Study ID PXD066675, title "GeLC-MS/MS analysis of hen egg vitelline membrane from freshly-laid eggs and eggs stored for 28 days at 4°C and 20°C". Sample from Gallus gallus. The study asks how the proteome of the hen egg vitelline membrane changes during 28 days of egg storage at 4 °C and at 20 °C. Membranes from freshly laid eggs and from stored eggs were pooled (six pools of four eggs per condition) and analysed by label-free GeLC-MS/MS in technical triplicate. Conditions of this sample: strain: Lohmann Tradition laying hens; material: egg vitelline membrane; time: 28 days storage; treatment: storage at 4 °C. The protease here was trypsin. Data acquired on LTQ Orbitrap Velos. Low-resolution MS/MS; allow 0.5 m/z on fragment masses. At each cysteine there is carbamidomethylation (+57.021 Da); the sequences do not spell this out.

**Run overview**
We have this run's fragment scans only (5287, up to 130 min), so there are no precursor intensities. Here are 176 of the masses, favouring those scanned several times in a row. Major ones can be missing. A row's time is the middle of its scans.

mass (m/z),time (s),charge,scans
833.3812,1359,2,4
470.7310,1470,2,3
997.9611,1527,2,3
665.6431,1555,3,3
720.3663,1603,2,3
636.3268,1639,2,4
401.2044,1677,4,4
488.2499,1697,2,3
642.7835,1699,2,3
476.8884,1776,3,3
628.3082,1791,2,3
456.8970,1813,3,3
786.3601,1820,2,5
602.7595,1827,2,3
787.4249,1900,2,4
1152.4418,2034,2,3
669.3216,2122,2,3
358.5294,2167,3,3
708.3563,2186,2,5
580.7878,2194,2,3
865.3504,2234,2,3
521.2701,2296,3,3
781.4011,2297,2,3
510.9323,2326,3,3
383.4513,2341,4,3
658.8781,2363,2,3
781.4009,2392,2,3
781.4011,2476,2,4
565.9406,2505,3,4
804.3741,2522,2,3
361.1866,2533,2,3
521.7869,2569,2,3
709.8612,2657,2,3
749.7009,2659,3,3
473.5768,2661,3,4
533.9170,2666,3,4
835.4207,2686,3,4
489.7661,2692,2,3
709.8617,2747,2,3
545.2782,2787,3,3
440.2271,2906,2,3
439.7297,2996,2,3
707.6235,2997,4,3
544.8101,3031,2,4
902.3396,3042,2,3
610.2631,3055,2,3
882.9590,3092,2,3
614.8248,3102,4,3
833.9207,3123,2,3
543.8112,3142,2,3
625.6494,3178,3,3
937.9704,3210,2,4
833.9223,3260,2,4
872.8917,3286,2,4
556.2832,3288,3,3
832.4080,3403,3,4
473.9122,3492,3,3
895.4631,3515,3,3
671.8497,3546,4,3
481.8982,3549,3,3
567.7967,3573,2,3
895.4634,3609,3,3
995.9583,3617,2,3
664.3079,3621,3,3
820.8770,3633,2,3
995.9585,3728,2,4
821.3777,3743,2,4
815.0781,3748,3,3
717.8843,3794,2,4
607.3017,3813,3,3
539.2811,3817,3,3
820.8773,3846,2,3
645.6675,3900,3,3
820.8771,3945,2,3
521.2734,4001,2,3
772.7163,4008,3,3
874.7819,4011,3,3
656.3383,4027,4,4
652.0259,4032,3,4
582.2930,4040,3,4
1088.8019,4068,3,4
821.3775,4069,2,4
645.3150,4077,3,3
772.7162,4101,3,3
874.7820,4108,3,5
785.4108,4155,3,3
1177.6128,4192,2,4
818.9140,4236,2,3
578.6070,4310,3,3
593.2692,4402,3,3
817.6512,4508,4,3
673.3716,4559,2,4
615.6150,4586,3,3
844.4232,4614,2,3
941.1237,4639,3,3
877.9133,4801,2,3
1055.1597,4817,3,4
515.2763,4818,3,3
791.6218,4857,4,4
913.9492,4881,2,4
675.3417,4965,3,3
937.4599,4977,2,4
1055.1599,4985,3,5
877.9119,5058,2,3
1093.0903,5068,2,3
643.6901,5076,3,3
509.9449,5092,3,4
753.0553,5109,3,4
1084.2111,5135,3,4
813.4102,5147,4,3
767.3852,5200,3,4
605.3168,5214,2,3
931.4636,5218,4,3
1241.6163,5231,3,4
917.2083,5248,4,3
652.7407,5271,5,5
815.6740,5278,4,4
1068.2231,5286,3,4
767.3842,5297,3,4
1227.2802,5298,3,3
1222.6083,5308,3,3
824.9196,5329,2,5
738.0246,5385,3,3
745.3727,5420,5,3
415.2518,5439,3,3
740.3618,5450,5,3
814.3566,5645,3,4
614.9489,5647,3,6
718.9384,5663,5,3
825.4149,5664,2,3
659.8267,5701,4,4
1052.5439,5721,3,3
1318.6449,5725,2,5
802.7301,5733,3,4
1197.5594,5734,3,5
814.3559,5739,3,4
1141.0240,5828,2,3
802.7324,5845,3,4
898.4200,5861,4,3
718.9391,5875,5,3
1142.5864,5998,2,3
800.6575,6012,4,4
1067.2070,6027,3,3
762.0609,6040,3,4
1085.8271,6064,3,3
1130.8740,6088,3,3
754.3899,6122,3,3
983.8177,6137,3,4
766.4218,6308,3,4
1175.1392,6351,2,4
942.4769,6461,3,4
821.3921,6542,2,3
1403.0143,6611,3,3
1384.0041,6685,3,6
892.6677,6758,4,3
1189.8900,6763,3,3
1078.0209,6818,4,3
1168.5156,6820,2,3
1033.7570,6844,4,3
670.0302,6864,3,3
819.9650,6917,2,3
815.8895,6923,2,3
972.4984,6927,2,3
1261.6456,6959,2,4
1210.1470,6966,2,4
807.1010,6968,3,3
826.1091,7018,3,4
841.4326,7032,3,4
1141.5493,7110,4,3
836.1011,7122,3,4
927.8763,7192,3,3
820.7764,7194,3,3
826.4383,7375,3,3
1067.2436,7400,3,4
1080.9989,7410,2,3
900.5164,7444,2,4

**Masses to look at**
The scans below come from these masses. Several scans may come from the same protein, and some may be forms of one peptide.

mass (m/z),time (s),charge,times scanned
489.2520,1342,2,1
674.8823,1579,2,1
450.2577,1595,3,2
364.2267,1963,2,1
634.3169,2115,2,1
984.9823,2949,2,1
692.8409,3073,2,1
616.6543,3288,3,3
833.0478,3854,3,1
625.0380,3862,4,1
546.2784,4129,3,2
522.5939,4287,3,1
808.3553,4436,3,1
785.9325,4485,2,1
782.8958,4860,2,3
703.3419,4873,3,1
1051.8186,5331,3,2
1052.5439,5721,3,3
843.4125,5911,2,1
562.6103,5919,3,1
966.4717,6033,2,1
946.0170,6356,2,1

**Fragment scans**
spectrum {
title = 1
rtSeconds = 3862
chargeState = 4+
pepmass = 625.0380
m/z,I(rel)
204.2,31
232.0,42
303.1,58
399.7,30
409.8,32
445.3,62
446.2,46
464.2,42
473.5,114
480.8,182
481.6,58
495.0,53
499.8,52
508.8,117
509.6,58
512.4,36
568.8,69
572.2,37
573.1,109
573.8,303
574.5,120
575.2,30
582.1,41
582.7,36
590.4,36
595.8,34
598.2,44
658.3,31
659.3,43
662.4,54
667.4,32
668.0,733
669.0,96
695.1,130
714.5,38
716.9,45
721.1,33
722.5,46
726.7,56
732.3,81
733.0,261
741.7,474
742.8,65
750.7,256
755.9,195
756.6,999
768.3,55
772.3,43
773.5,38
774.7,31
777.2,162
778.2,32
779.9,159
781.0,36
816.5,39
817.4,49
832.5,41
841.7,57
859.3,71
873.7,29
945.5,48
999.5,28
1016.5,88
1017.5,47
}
What each peak is: 232.0 (b2), 303.1 (b3), 473.5 (b8²⁺), 480.8 (y8²⁺), 508.8 (b9²⁺), 572.2 (b5), 662.4 (y5), 668.0 (y11²⁺), 741.7 (y12²⁺), 777.2 (y13²⁺), 779.9 (y20³⁺), 816.5 (b7), 945.5 (b8), 1016.5 (b9), 1017.5 (b9+i)
Hits: {"CAALRDEEAFTSWAARPCTER": "secure"}

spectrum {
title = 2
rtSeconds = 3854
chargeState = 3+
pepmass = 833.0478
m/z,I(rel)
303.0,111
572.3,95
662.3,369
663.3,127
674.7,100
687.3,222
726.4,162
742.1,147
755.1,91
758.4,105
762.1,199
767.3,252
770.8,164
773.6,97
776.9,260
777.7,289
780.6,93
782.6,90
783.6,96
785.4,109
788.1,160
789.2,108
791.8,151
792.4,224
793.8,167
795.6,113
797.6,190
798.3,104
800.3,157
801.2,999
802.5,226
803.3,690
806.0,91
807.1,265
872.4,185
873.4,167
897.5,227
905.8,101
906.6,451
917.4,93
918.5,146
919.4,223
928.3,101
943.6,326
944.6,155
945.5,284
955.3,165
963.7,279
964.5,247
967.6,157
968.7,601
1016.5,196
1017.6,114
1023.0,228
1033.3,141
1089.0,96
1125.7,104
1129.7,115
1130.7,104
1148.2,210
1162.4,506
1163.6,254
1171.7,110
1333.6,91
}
The same neutral mass as scan 1, at another charge and at about the same time. Recurring here: that scan's b5, b8, b9, y5 and y13²⁺.
What each peak is: 572.3 (b5), 662.3 (y5), 663.3 (y5+i), 687.3 (b6), 776.9 (y13²⁺), 872.4 (y7-NH3), 918.5 (b16²⁺), 943.6 (y8-NH3), 944.6 (y8-NH3+i), 945.5 (b8), 963.7 (y16²⁺), 1016.5 (b9), 1017.6 (b9+i), 1162.4 (b20²⁺), 1333.6 (b12-H2O)
Hits: {"CAALRDEEAFTSWAARPCTER": "probable"}

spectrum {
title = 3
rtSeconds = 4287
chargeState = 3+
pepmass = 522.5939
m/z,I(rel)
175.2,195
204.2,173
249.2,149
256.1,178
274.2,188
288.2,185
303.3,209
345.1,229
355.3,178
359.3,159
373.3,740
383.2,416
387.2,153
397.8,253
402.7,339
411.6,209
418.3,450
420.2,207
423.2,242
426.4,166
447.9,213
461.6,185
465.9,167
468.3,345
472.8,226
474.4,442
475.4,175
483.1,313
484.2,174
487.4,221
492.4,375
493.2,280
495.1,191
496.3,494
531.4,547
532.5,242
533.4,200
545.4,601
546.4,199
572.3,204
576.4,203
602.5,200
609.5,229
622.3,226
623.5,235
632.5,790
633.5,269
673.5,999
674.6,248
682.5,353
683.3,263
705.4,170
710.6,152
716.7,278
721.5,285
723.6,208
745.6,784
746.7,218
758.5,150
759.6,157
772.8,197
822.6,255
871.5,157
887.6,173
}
What each peak is: 249.2 (a2), 303.3 (y3), 418.3 (y4), 423.2 (y8²⁺), 472.8 (y9²⁺), 483.1 (b8²⁺), 531.4 (y5), 532.5 (y5+i), 602.5 (y6), 622.3 (b5), 632.5 (b11²⁺), 710.6 (b13²⁺), 721.5 (b6)
Hits: {"YIDTEVENAIN[+0.9840]GVK": "probable"}

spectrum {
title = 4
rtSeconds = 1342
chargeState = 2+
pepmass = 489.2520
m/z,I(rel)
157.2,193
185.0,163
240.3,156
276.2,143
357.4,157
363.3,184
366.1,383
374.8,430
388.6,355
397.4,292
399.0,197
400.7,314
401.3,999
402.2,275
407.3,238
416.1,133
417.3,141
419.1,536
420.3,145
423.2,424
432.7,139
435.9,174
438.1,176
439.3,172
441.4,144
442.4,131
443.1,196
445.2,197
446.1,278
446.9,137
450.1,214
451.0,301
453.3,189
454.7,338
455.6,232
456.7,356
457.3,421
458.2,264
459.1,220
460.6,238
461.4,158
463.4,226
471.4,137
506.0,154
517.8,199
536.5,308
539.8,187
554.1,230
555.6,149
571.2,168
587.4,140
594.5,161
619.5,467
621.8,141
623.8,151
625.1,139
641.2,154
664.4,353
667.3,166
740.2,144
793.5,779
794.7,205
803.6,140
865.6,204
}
What each peak is: 157.2 (a2), 276.2 (y2), 397.4 (y6²⁺), 423.2 (y3), 536.5 (y4), 664.4 (y5), 793.5 (y6), 794.7 (y6+i)
Hits: {"LAEQLM[+15.9949]EK": "secure"}

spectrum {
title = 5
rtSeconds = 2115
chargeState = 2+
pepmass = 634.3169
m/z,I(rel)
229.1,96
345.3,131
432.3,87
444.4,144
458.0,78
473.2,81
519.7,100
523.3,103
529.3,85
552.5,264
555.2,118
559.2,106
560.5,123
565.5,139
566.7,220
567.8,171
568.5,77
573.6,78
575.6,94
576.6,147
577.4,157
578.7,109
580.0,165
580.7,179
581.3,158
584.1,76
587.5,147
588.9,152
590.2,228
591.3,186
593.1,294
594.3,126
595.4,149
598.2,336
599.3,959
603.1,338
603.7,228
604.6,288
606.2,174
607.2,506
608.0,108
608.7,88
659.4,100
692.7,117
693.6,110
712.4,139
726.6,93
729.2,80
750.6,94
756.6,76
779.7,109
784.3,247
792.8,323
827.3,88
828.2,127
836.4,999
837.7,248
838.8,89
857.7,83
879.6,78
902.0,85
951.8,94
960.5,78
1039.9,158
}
What each peak is: 229.1 (y2-NH3), 345.3 (y3), 432.3 (b5), 444.4 (y4), 519.7 (y10²⁺), 836.4 (y8)
Hits: {"ASASDGSTFVVAR": "secure"}

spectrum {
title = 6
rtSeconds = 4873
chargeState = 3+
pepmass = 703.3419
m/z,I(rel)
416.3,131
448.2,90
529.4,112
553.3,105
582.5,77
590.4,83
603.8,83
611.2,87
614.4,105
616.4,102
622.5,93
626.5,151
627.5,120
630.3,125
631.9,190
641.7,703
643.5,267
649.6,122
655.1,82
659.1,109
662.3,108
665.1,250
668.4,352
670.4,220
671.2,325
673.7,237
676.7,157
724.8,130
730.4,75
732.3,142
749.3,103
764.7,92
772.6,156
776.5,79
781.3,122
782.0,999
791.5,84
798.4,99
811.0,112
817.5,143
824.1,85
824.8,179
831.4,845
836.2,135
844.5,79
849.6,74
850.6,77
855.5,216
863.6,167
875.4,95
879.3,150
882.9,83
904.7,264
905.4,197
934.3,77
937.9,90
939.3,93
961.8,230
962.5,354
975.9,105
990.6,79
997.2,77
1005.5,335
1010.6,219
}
What each peak is: 448.2 (b4), 590.4 (y4), 641.7 (y16³⁺), 732.3 (b7), 776.5 (y5), 831.4 (y14²⁺), 863.6 (y6), 904.7 (y15²⁺), 961.8 (y16²⁺), 962.5 (y7)
Hits: {"VSNM[+15.9949]VNADGLEVSWWKEK": "secure"}

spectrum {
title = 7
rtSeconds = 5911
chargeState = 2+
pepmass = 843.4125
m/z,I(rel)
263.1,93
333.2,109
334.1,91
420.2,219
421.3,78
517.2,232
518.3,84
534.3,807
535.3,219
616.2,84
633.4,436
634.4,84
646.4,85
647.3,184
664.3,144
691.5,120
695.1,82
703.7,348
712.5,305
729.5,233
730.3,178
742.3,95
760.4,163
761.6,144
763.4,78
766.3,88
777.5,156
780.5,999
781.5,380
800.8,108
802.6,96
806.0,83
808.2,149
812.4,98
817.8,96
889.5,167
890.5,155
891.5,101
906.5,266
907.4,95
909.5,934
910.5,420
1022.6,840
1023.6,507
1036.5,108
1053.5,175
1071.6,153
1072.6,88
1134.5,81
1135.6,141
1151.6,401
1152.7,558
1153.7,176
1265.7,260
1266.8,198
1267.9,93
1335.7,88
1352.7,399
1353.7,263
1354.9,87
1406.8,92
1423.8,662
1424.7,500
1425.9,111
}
What each peak is: 263.1 (b2), 333.2 (y2), 420.2 (y3), 534.3 (y4), 535.3 (b5), 633.4 (y5), 634.4 (y5+i), 646.4 (b6-H2O), 647.3 (b6-NH3), 664.3 (b6), 712.5 (y12²⁺), 760.4 (b7-NH3), 763.4 (y6-NH3), 777.5 (b7), 780.5 (y6), 781.5 (y6+i), 889.5 (b8-NH3), 906.5 (b8), 907.4 (b8+i), 909.5 (y7), 910.5 (y7+i), 1022.6 (y8), 1023.6 (y8+i), 1036.5 (b9-NH3), 1053.5 (b9), 1135.6 (b10-NH3), 1151.6 (y9), 1152.7 (b10), 1153.7 (b10+i), 1265.7 (y10), 1335.7 (b12-H2O or y11-NH3), 1352.7 (y11), 1423.8 (y12), 1424.7 (y12+i)
Hits: {"YVASNELEFVNSWK": "secure"}

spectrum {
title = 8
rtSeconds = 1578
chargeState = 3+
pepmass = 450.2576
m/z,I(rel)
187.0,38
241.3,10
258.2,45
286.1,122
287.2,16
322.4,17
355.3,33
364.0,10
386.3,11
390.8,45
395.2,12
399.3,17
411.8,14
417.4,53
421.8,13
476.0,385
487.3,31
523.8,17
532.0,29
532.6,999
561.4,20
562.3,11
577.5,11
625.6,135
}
What each peak is: 258.2 (a2), 286.1 (b2), 355.3 (y10³⁺), 390.8 (y7²⁺), 417.4 (y11³⁺), 476.0 (y9²⁺), 487.3 (y5), 532.6 (y10²⁺), 625.6 (y11²⁺)
Hits: {"VWIGLHRPAGSR": "secure"}

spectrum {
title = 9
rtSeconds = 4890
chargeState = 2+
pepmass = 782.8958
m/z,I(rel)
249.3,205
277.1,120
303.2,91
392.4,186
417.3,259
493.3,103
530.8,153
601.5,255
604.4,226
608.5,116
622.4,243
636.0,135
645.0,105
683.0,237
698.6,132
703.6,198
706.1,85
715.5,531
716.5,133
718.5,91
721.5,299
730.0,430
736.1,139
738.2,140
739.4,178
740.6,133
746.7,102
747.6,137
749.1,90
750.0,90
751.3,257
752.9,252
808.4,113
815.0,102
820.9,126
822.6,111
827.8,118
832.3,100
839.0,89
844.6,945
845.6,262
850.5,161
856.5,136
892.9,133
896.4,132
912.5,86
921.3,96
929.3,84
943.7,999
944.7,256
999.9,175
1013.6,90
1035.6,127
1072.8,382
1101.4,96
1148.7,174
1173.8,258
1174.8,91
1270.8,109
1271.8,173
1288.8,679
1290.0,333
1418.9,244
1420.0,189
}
Against scan 3, this peptide measures about 0.98 Da lighter. Shared peaks include scan 3's b5, b6 and y3.
What each peak is: 249.3 (a2), 303.2 (y3), 392.4 (b3), 417.3 (y4), 493.3 (b4), 601.5 (y6), 604.4 (b5-H2O), 622.4 (b5), 645.0 (y12²⁺), 698.6 (y7-NH3), 703.6 (b6-H2O), 715.5 (y7), 716.5 (y7+i), 721.5 (b6), 844.6 (y8), 845.6 (y8+i), 850.5 (b7), 943.7 (y9), 944.7 (y9+i), 1035.6 (b9), 1072.8 (y10), 1148.7 (b10), 1173.8 (y11), 1174.8 (y11+i), 1270.8 (y12-H2O), 1271.8 (y12-NH3), 1288.8 (y12), 1290.0 (y12+i), 1418.9 (b13), 1420.0 (b13+i)
Hits: {"YIDTEVENAINGVK": "secure"}

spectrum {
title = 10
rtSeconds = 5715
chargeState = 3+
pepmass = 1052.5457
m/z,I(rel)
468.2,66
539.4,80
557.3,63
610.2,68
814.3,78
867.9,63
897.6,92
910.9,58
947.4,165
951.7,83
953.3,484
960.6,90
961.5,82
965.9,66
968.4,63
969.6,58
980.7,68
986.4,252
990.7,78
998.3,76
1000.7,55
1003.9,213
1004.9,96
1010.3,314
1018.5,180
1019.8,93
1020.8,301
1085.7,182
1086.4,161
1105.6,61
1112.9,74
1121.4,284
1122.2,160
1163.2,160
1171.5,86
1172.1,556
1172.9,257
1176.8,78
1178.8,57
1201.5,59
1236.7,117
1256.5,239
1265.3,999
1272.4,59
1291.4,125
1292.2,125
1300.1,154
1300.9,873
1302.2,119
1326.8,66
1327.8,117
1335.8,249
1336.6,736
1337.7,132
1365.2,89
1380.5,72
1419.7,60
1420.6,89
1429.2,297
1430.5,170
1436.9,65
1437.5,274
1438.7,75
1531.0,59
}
What each peak is: 539.4 (b5-H2O), 557.3 (b5), 610.2 (b6-H2O), 951.7 (y17-H2O²⁺), 953.3 (y25³⁺), 960.6 (y17²⁺), 968.4 (b9-H2O), 986.4 (b9), 990.7 (b17²⁺), 1000.7 (y9-H2O), 1018.5 (y9), 1085.7 (y19²⁺), 1105.6 (y10), 1121.4 (y20²⁺), 1172.1 (y21²⁺), 1176.8 (y11), 1236.7 (b11), 1291.4 (y23-H2O²⁺), 1300.1 (y23²⁺), 1326.8 (y24-H2O²⁺), 1335.8 (y24²⁺ or b24-H2O²⁺), 1380.5 (b25²⁺), 1429.2 (y25²⁺), 1436.9 (b26²⁺)
Hits: {"EAVWAAWTALHYINSHEASPSRPLALHK": "probable"}

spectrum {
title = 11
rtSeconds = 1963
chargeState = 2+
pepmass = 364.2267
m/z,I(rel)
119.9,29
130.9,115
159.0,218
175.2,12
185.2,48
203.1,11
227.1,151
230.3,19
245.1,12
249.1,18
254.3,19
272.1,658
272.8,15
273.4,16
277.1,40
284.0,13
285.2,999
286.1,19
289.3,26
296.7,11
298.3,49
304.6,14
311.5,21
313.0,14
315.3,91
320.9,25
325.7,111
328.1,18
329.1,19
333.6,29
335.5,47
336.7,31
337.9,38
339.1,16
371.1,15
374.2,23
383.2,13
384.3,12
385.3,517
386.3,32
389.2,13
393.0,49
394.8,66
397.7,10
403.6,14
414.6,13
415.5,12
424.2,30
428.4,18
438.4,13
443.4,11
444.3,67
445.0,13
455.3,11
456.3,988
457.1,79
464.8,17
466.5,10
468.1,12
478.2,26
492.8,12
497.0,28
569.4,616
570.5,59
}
What each peak is: 130.9 (a2), 159.0 (b2), 272.1 (y2 or b3), 285.2 (y5²⁺), 385.3 (b4), 386.3 (b4+i), 456.3 (y4), 457.1 (y4+i), 569.4 (y5), 570.5 (y5+i)
Hits: {"SAILAPR": "secure"}

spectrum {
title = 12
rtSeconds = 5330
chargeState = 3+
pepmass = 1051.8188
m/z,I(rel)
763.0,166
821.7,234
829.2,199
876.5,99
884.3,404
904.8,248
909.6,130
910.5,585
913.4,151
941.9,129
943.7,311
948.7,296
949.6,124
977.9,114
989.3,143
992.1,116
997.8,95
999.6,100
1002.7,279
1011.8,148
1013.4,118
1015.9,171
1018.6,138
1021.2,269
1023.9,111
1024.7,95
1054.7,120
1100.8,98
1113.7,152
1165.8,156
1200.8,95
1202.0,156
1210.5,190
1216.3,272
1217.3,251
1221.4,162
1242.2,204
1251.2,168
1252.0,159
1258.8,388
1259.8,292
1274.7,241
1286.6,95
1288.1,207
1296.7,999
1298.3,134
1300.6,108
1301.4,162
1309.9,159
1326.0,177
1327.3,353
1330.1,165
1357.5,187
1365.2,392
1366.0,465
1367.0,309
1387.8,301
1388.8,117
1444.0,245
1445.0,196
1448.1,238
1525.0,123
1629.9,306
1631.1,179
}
What each peak is: 763.0 (b12²⁺), 884.3 (y16²⁺), 910.5 (y24³⁺), 948.7 (b16²⁺), 1054.7 (b8), 1100.8 (b19²⁺), 1200.8 (b21-H2O²⁺), 1216.3 (y22²⁺), 1251.2 (b22-H2O²⁺), 1258.8 (y11), 1259.8 (y11+i), 1274.7 (b10), 1309.9 (b23²⁺), 1357.5 (b24-H2O²⁺), 1387.8 (b11), 1388.8 (b11+i), 1444.0 (y13), 1445.0 (y13+i), 1448.1 (b25²⁺), 1629.9 (y15), 1631.1 (y15+i)
Hits: {"YYVHCTTEGYIHGENAGSCFATVLYLK": "secure"}

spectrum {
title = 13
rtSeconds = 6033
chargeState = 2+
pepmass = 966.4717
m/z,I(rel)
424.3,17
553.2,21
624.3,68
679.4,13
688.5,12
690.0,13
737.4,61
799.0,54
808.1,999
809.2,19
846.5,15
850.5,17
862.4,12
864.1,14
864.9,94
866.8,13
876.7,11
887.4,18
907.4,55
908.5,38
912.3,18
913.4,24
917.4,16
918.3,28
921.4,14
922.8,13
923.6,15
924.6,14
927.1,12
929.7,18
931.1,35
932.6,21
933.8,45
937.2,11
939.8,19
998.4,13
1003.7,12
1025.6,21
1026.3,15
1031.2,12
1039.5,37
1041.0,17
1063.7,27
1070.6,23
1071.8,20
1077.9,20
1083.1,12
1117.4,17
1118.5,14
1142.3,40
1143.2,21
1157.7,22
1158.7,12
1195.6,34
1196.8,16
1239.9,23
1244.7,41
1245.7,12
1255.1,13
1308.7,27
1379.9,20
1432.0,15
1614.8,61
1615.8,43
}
What each peak is: 553.2 (y4), 624.3 (y5), 737.4 (y6), 799.0 (y15-H2O²⁺), 808.1 (y15²⁺), 850.5 (y7), 864.9 (y16²⁺), 907.4 (y8), 908.5 (y8+i), 1025.6 (b10), 1070.6 (y9), 1157.7 (y10), 1158.7 (y10+i), 1195.6 (b12), 1196.8 (b12+i), 1244.7 (y11), 1245.7 (y11+i), 1308.7 (b13), 1614.8 (y15), 1615.8 (y15+i)
Hits: {"GFIPSGESSYGLLAENYK": "secure"}

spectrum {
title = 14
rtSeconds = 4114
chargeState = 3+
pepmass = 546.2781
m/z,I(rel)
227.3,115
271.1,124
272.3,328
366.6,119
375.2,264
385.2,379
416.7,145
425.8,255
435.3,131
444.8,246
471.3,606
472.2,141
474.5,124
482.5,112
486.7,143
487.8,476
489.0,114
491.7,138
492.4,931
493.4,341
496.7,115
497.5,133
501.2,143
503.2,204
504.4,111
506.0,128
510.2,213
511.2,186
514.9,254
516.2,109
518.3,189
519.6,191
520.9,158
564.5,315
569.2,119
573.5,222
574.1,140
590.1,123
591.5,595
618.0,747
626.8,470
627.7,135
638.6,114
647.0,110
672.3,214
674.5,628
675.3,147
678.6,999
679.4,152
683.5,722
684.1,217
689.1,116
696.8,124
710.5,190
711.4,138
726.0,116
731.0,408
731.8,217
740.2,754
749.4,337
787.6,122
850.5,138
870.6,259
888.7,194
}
What each peak is: 271.1 (y2-NH3), 375.2 (y3), 444.8 (b8²⁺), 510.2 (b9²⁺), 591.5 (y10²⁺), 672.3 (b6), 731.8 (b13²⁺), 749.4 (y6)
Hits: {"TKLLESESMNESLR": "probable"}

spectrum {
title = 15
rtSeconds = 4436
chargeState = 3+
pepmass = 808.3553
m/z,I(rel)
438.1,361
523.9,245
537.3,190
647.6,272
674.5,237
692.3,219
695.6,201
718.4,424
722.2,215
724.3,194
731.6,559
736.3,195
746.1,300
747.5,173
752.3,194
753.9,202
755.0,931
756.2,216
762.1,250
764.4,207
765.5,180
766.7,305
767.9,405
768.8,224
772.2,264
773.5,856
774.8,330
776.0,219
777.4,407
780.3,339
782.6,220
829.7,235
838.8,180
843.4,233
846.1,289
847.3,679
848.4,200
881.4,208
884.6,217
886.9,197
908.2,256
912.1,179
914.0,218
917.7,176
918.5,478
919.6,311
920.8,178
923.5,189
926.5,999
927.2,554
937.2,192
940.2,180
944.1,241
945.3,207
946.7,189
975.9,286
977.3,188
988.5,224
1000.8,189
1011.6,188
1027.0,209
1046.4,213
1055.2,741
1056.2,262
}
What each peak is: 674.5 (y11²⁺), 718.4 (y6), 731.6 (y12²⁺), 847.3 (b7 or y7), 918.5 (y8), 919.6 (y8+i), 926.5 (y15²⁺), 975.9 (y16²⁺), 1055.2 (y18²⁺)
Hits: {"QWGTVCDDNWDKAEANVVCR": "secure"}

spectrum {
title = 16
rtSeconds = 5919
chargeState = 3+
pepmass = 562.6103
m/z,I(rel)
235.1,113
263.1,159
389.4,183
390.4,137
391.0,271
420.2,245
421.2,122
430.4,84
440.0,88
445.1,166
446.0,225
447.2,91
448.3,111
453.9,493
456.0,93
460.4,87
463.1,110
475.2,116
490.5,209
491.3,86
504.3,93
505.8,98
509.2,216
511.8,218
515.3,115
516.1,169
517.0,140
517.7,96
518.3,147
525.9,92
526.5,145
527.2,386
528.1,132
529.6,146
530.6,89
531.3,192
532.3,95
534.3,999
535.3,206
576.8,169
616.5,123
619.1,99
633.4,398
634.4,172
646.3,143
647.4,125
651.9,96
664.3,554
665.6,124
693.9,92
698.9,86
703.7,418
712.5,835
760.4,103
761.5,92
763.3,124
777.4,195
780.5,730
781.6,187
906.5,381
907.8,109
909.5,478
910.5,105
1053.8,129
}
Same neutral mass as scan 7, in a different charge state and at about the same time. The peaks in common include that scan's b7, b8, y3, y4, y5, y6, y7 and y12²⁺.
What each peak is: 235.1 (a2), 263.1 (b2), 389.4 (b7²⁺), 420.2 (y3), 453.9 (b8²⁺), 511.8 (y8²⁺), 518.3 (b5-NH3 or b9-H2O²⁺), 527.2 (b9²⁺), 534.3 (y4), 633.4 (y5), 634.4 (y5+i), 646.3 (b6-H2O), 664.3 (b6), 712.5 (y12²⁺), 777.4 (b7), 780.5 (y6), 781.6 (y6+i), 906.5 (b8), 909.5 (y7), 910.5 (y7+i)
Hits: {"YVASNELEFVNSWK": "secure"}

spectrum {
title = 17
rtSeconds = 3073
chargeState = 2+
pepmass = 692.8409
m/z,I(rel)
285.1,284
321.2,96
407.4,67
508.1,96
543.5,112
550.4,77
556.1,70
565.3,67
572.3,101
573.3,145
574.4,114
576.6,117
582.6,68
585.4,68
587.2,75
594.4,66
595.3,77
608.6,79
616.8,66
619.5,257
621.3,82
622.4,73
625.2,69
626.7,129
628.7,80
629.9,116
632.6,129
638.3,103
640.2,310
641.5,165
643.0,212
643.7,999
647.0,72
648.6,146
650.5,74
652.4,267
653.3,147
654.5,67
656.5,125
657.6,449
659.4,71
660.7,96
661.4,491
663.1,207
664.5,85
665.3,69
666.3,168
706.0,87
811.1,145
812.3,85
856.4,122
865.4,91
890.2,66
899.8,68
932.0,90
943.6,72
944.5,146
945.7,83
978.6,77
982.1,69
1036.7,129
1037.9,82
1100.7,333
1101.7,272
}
What each peak is: 285.1 (b2), 407.4 (y3), 619.5 (y10²⁺), 865.4 (b7), 944.5 (y7), 945.7 (y7+i), 978.6 (b8), 1100.7 (y9), 1101.7 (y9+i)
Hits: {"FHGVCTYILM[+15.9949]K": "probable"}

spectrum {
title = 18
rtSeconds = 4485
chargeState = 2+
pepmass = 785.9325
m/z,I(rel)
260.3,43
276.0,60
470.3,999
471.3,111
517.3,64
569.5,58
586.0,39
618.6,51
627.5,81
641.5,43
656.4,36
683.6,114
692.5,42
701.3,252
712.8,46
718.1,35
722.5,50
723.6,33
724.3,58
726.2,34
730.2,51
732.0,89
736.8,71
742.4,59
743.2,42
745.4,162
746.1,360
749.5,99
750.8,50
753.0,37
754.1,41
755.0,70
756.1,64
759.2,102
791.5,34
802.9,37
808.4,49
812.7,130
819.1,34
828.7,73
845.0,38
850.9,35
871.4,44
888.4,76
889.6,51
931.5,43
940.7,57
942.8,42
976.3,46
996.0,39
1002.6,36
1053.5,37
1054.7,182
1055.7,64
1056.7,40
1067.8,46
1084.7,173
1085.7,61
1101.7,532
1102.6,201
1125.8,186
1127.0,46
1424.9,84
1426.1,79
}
What each peak is: 260.3 (y2), 470.3 (y4), 471.3 (y4+i), 517.3 (b5), 569.5 (y5), 627.5 (y11²⁺), 683.6 (y6), 701.3 (y12²⁺), 742.4 (b7-NH3), 759.2 (b7), 812.7 (y7), 871.4 (b8-NH3), 888.4 (b8), 889.6 (b8+i), 940.7 (y8), 1002.6 (b9), 1054.7 (y9), 1055.7 (y9+i), 1084.7 (b10-NH3), 1085.7 (b10-NH3+i), 1101.7 (b10), 1102.6 (b10+i), 1125.8 (y10), 1424.9 (b13), 1426.1 (b13+i)
Hits: {"AVFQANQENVPILK": "secure"}

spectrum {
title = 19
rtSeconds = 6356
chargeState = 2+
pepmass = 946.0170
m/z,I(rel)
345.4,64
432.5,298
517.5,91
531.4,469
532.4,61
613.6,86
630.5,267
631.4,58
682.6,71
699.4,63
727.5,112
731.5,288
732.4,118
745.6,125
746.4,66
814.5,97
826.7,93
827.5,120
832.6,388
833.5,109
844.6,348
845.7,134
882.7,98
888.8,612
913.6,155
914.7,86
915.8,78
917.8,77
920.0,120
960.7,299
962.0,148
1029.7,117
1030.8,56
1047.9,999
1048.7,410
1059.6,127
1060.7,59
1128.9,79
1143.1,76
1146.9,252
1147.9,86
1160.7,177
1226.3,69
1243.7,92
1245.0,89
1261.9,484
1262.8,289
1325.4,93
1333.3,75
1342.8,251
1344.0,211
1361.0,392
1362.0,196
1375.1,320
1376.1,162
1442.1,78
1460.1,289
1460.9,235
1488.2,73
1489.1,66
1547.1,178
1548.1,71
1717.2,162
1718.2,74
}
What each peak is: 345.4 (y3), 432.5 (y4), 517.5 (b5), 531.4 (y5), 532.4 (y5+i), 613.6 (b6-NH3 or y6-NH3), 630.5 (y6 or b6), 727.5 (b7-H2O), 731.5 (y7), 732.4 (y7+i), 745.6 (b7), 826.7 (b8-H2O), 827.5 (b8-NH3), 832.6 (y8), 833.5 (y8+i), 844.6 (b8), 845.7 (b8+i), 913.6 (b9-H2O), 960.7 (y9), 1029.7 (y10-H2O), 1047.9 (y10), 1048.7 (y10+i), 1059.6 (b10), 1060.7 (b10+i), 1128.9 (y11-H2O), 1146.9 (y11), 1147.9 (y11+i), 1160.7 (b11), 1243.7 (b12-H2O or y12-H2O), 1261.9 (y12), 1262.8 (y12+i), 1342.8 (b13-H2O), 1361.0 (b13), 1362.0 (b13+i), 1375.1 (y13), 1376.1 (y13+i), 1442.1 (b14-H2O), 1460.1 (b14), 1488.2 (y14), 1489.1 (y14+i), 1547.1 (b15), 1548.1 (b15+i), 1717.2 (b17), 1718.2 (b17+i)
Hits: {"AGQFLLDVSQTTVVSGIR": "secure"}

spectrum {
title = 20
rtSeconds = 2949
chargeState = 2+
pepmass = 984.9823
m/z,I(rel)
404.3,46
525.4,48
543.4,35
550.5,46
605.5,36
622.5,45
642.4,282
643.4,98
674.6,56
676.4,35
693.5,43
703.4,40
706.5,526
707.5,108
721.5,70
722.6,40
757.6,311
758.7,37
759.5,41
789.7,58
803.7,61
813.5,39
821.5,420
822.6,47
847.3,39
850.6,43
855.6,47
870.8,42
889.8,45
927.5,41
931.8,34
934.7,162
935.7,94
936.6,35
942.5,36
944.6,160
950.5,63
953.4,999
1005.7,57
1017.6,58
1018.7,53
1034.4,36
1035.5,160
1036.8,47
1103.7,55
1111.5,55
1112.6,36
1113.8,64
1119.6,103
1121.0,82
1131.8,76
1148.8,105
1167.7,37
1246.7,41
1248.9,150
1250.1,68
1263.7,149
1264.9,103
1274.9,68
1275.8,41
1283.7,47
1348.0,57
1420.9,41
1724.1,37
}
Relative to scan 3, this peptide measures about 403.19 Da heavier. The peaks in common include that scan's b5 and b6. Moved by the same mass, divided by the ion's charge: scan 3's y3 to 706.5 (y6 here), y4 to 821.5 (y7 here), y5 to 934.7 (y8 here), y6 to 1005.7 (y9 here), y9²⁺ to 674.6 (y12²⁺ here).
What each peak is: 404.3 (y3-H2O), 550.5 (y4), 622.5 (b5), 674.6 (y12²⁺), 693.5 (a6), 703.4 (b6-H2O), 706.5 (y6), 707.5 (y6+i), 721.5 (b6), 722.6 (b6+i), 789.7 (y14²⁺), 821.5 (y7), 850.6 (b7), 934.7 (y8), 935.7 (y8+i), 1005.7 (y9), 1017.6 (b9-H2O), 1035.5 (b9), 1119.6 (y10), 1148.8 (b10), 1246.7 (b11-NH3), 1248.9 (y11), 1263.7 (b11), 1264.9 (b11+i), 1348.0 (y12)
Hits: {"YIDTEVENAIN[+0.9840]GVKQM[+15.9949]K": "secure"}

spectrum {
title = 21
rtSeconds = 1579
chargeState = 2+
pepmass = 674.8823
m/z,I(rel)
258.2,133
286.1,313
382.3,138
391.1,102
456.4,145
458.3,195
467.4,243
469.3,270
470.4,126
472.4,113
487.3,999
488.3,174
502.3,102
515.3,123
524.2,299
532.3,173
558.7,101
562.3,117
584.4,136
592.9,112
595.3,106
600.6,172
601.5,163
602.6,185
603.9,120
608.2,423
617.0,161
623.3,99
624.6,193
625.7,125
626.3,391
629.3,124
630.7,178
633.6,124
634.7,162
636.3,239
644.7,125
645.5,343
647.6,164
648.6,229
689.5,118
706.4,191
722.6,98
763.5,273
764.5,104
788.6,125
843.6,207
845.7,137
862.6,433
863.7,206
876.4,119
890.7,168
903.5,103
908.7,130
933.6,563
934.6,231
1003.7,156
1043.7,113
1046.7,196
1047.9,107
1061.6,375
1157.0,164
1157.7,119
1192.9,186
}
The same neutral mass as scan 8, at another charge and at about the same time. Shared peaks include scan 8's b2, y5 and y10²⁺.
What each peak is: 258.2 (a2), 286.1 (b2), 456.4 (b4), 469.3 (y5-H2O), 487.3 (y5), 488.3 (y5+i), 532.3 (y10²⁺), 626.3 (y6-NH3), 706.4 (b6), 862.6 (b7), 863.7 (b7+i)
Hits: {"VWIGLHRPAGSR": "secure"}

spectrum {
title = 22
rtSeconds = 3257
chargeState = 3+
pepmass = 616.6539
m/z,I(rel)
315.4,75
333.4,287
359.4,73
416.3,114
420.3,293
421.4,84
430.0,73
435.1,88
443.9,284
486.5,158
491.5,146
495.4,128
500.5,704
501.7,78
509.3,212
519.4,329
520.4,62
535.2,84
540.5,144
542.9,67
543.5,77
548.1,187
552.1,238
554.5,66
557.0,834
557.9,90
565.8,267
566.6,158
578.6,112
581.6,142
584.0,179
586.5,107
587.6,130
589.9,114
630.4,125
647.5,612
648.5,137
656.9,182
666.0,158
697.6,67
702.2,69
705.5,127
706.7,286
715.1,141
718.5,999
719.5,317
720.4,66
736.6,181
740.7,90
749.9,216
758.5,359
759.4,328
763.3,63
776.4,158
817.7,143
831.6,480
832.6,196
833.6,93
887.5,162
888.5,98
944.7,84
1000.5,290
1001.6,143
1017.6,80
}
What each peak is: 333.4 (y3), 416.3 (y8²⁺), 420.3 (y4), 421.4 (y4+i), 443.9 (b8-H2O²⁺), 500.5 (b9-H2O²⁺), 509.3 (b9²⁺), 519.4 (y5), 520.4 (y5+i), 554.5 (y10²⁺), 557.0 (b10-H2O²⁺), 565.8 (b10²⁺), 630.4 (y6-NH3), 647.5 (y6), 648.5 (y6+i), 702.2 (y13²⁺), 715.1 (b13²⁺), 718.5 (y7), 719.5 (y7+i), 758.5 (b14²⁺), 831.6 (y8), 832.6 (y8+i), 944.7 (y9), 1017.6 (b9)
Hits: {"QSTEHTGYLLAQVSSVK": "secure"}

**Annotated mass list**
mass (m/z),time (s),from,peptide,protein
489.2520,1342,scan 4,LAEQLM[+15.9949]EK,Apovitellenin-1 (P02659)
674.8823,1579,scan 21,VWIGLHRPAGSR,Ovocleidin-17 (Q9PRS8)
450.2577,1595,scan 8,VWIGLHRPAGSR,Ovocleidin-17 (Q9PRS8)
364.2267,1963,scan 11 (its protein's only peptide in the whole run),SAILAPR,PH domain-containing protein (A0A8V0ZHL1) (rests on one peptide)
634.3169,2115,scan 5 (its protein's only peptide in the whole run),ASASDGSTFVVAR,GLIPR2 (rests on one peptide)
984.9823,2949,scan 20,YIDTEVENAIN[+0.9840]GVKQM[+15.9949]K,CLU
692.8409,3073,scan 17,FHGVCTYILM[+15.9949]K,MUC6
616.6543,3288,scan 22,QSTEHTGYLLAQVSSVK,Ovocalyxin-32 (Q90YI1)
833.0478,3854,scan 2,CAALRDEEAFTSWAARPCTER,Ovocleidin-17 (Q9PRS8)
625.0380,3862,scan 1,CAALRDEEAFTSWAARPCTER,Ovocleidin-17 (Q9PRS8)
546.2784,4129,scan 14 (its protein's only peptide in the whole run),TKLLESESMNESLR,KIF21B (rests on one peptide)
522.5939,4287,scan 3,YIDTEVENAIN[+0.9840]GVK,CLU
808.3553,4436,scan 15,QWGTVCDDNWDKAEANVVCR,CD163L
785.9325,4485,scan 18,AVFQANQENVPILK,ATP1A1
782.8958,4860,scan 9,YIDTEVENAINGVK,CLU
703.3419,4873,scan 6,VSNM[+15.9949]VNADGLEVSWWKEK,Ig mu chain C region (P01875)
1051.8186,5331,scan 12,YYVHCTTEGYIHGENAGSCFATVLYLK,Ovocalyxin-32 (Q90YI1)
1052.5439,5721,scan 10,EAVWAAWTALHYINSHEASPSRPLALHK,Ovocalyxin-32 (Q90YI1)
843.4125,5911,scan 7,YVASNELEFVNSWK,MUC6
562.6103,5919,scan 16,YVASNELEFVNSWK,MUC6
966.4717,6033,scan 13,GFIPSGESSYGLLAENYK,LTBP1
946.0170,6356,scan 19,AGQFLLDVSQTTVVSGIR,Apovitellenin-1 (P02659)

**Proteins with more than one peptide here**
- Scans 1, 2, 8 and 21: 2 peptides of Ovocleidin-17 (Q9PRS8). These scans cover residues 75-86 and 113-133 of its 142 residues.
- Scans 3, 9 and 20: 2 peptides of Clusterin (CLU, A0A8V0Y0J2). These scans cover residues 92-108 of its 503 residues.
- Scans 4 and 19: 2 peptides of Apovitellenin-1 (P02659). These scans cover residues 57-74 and 87-94 of its 106 residues.
- Scans 7, 16 and 17: 2 peptides of Mucin-6 (MUC6, F1NBL0). These scans cover residues 370-380 and 974-987 of its 1185 residues.
- Scans 10, 12 and 22: 3 peptides of Ovocalyxin-32 (Q90YI1). These scans cover residues 44-71, 87-113 and 184-200 of its 275 residues.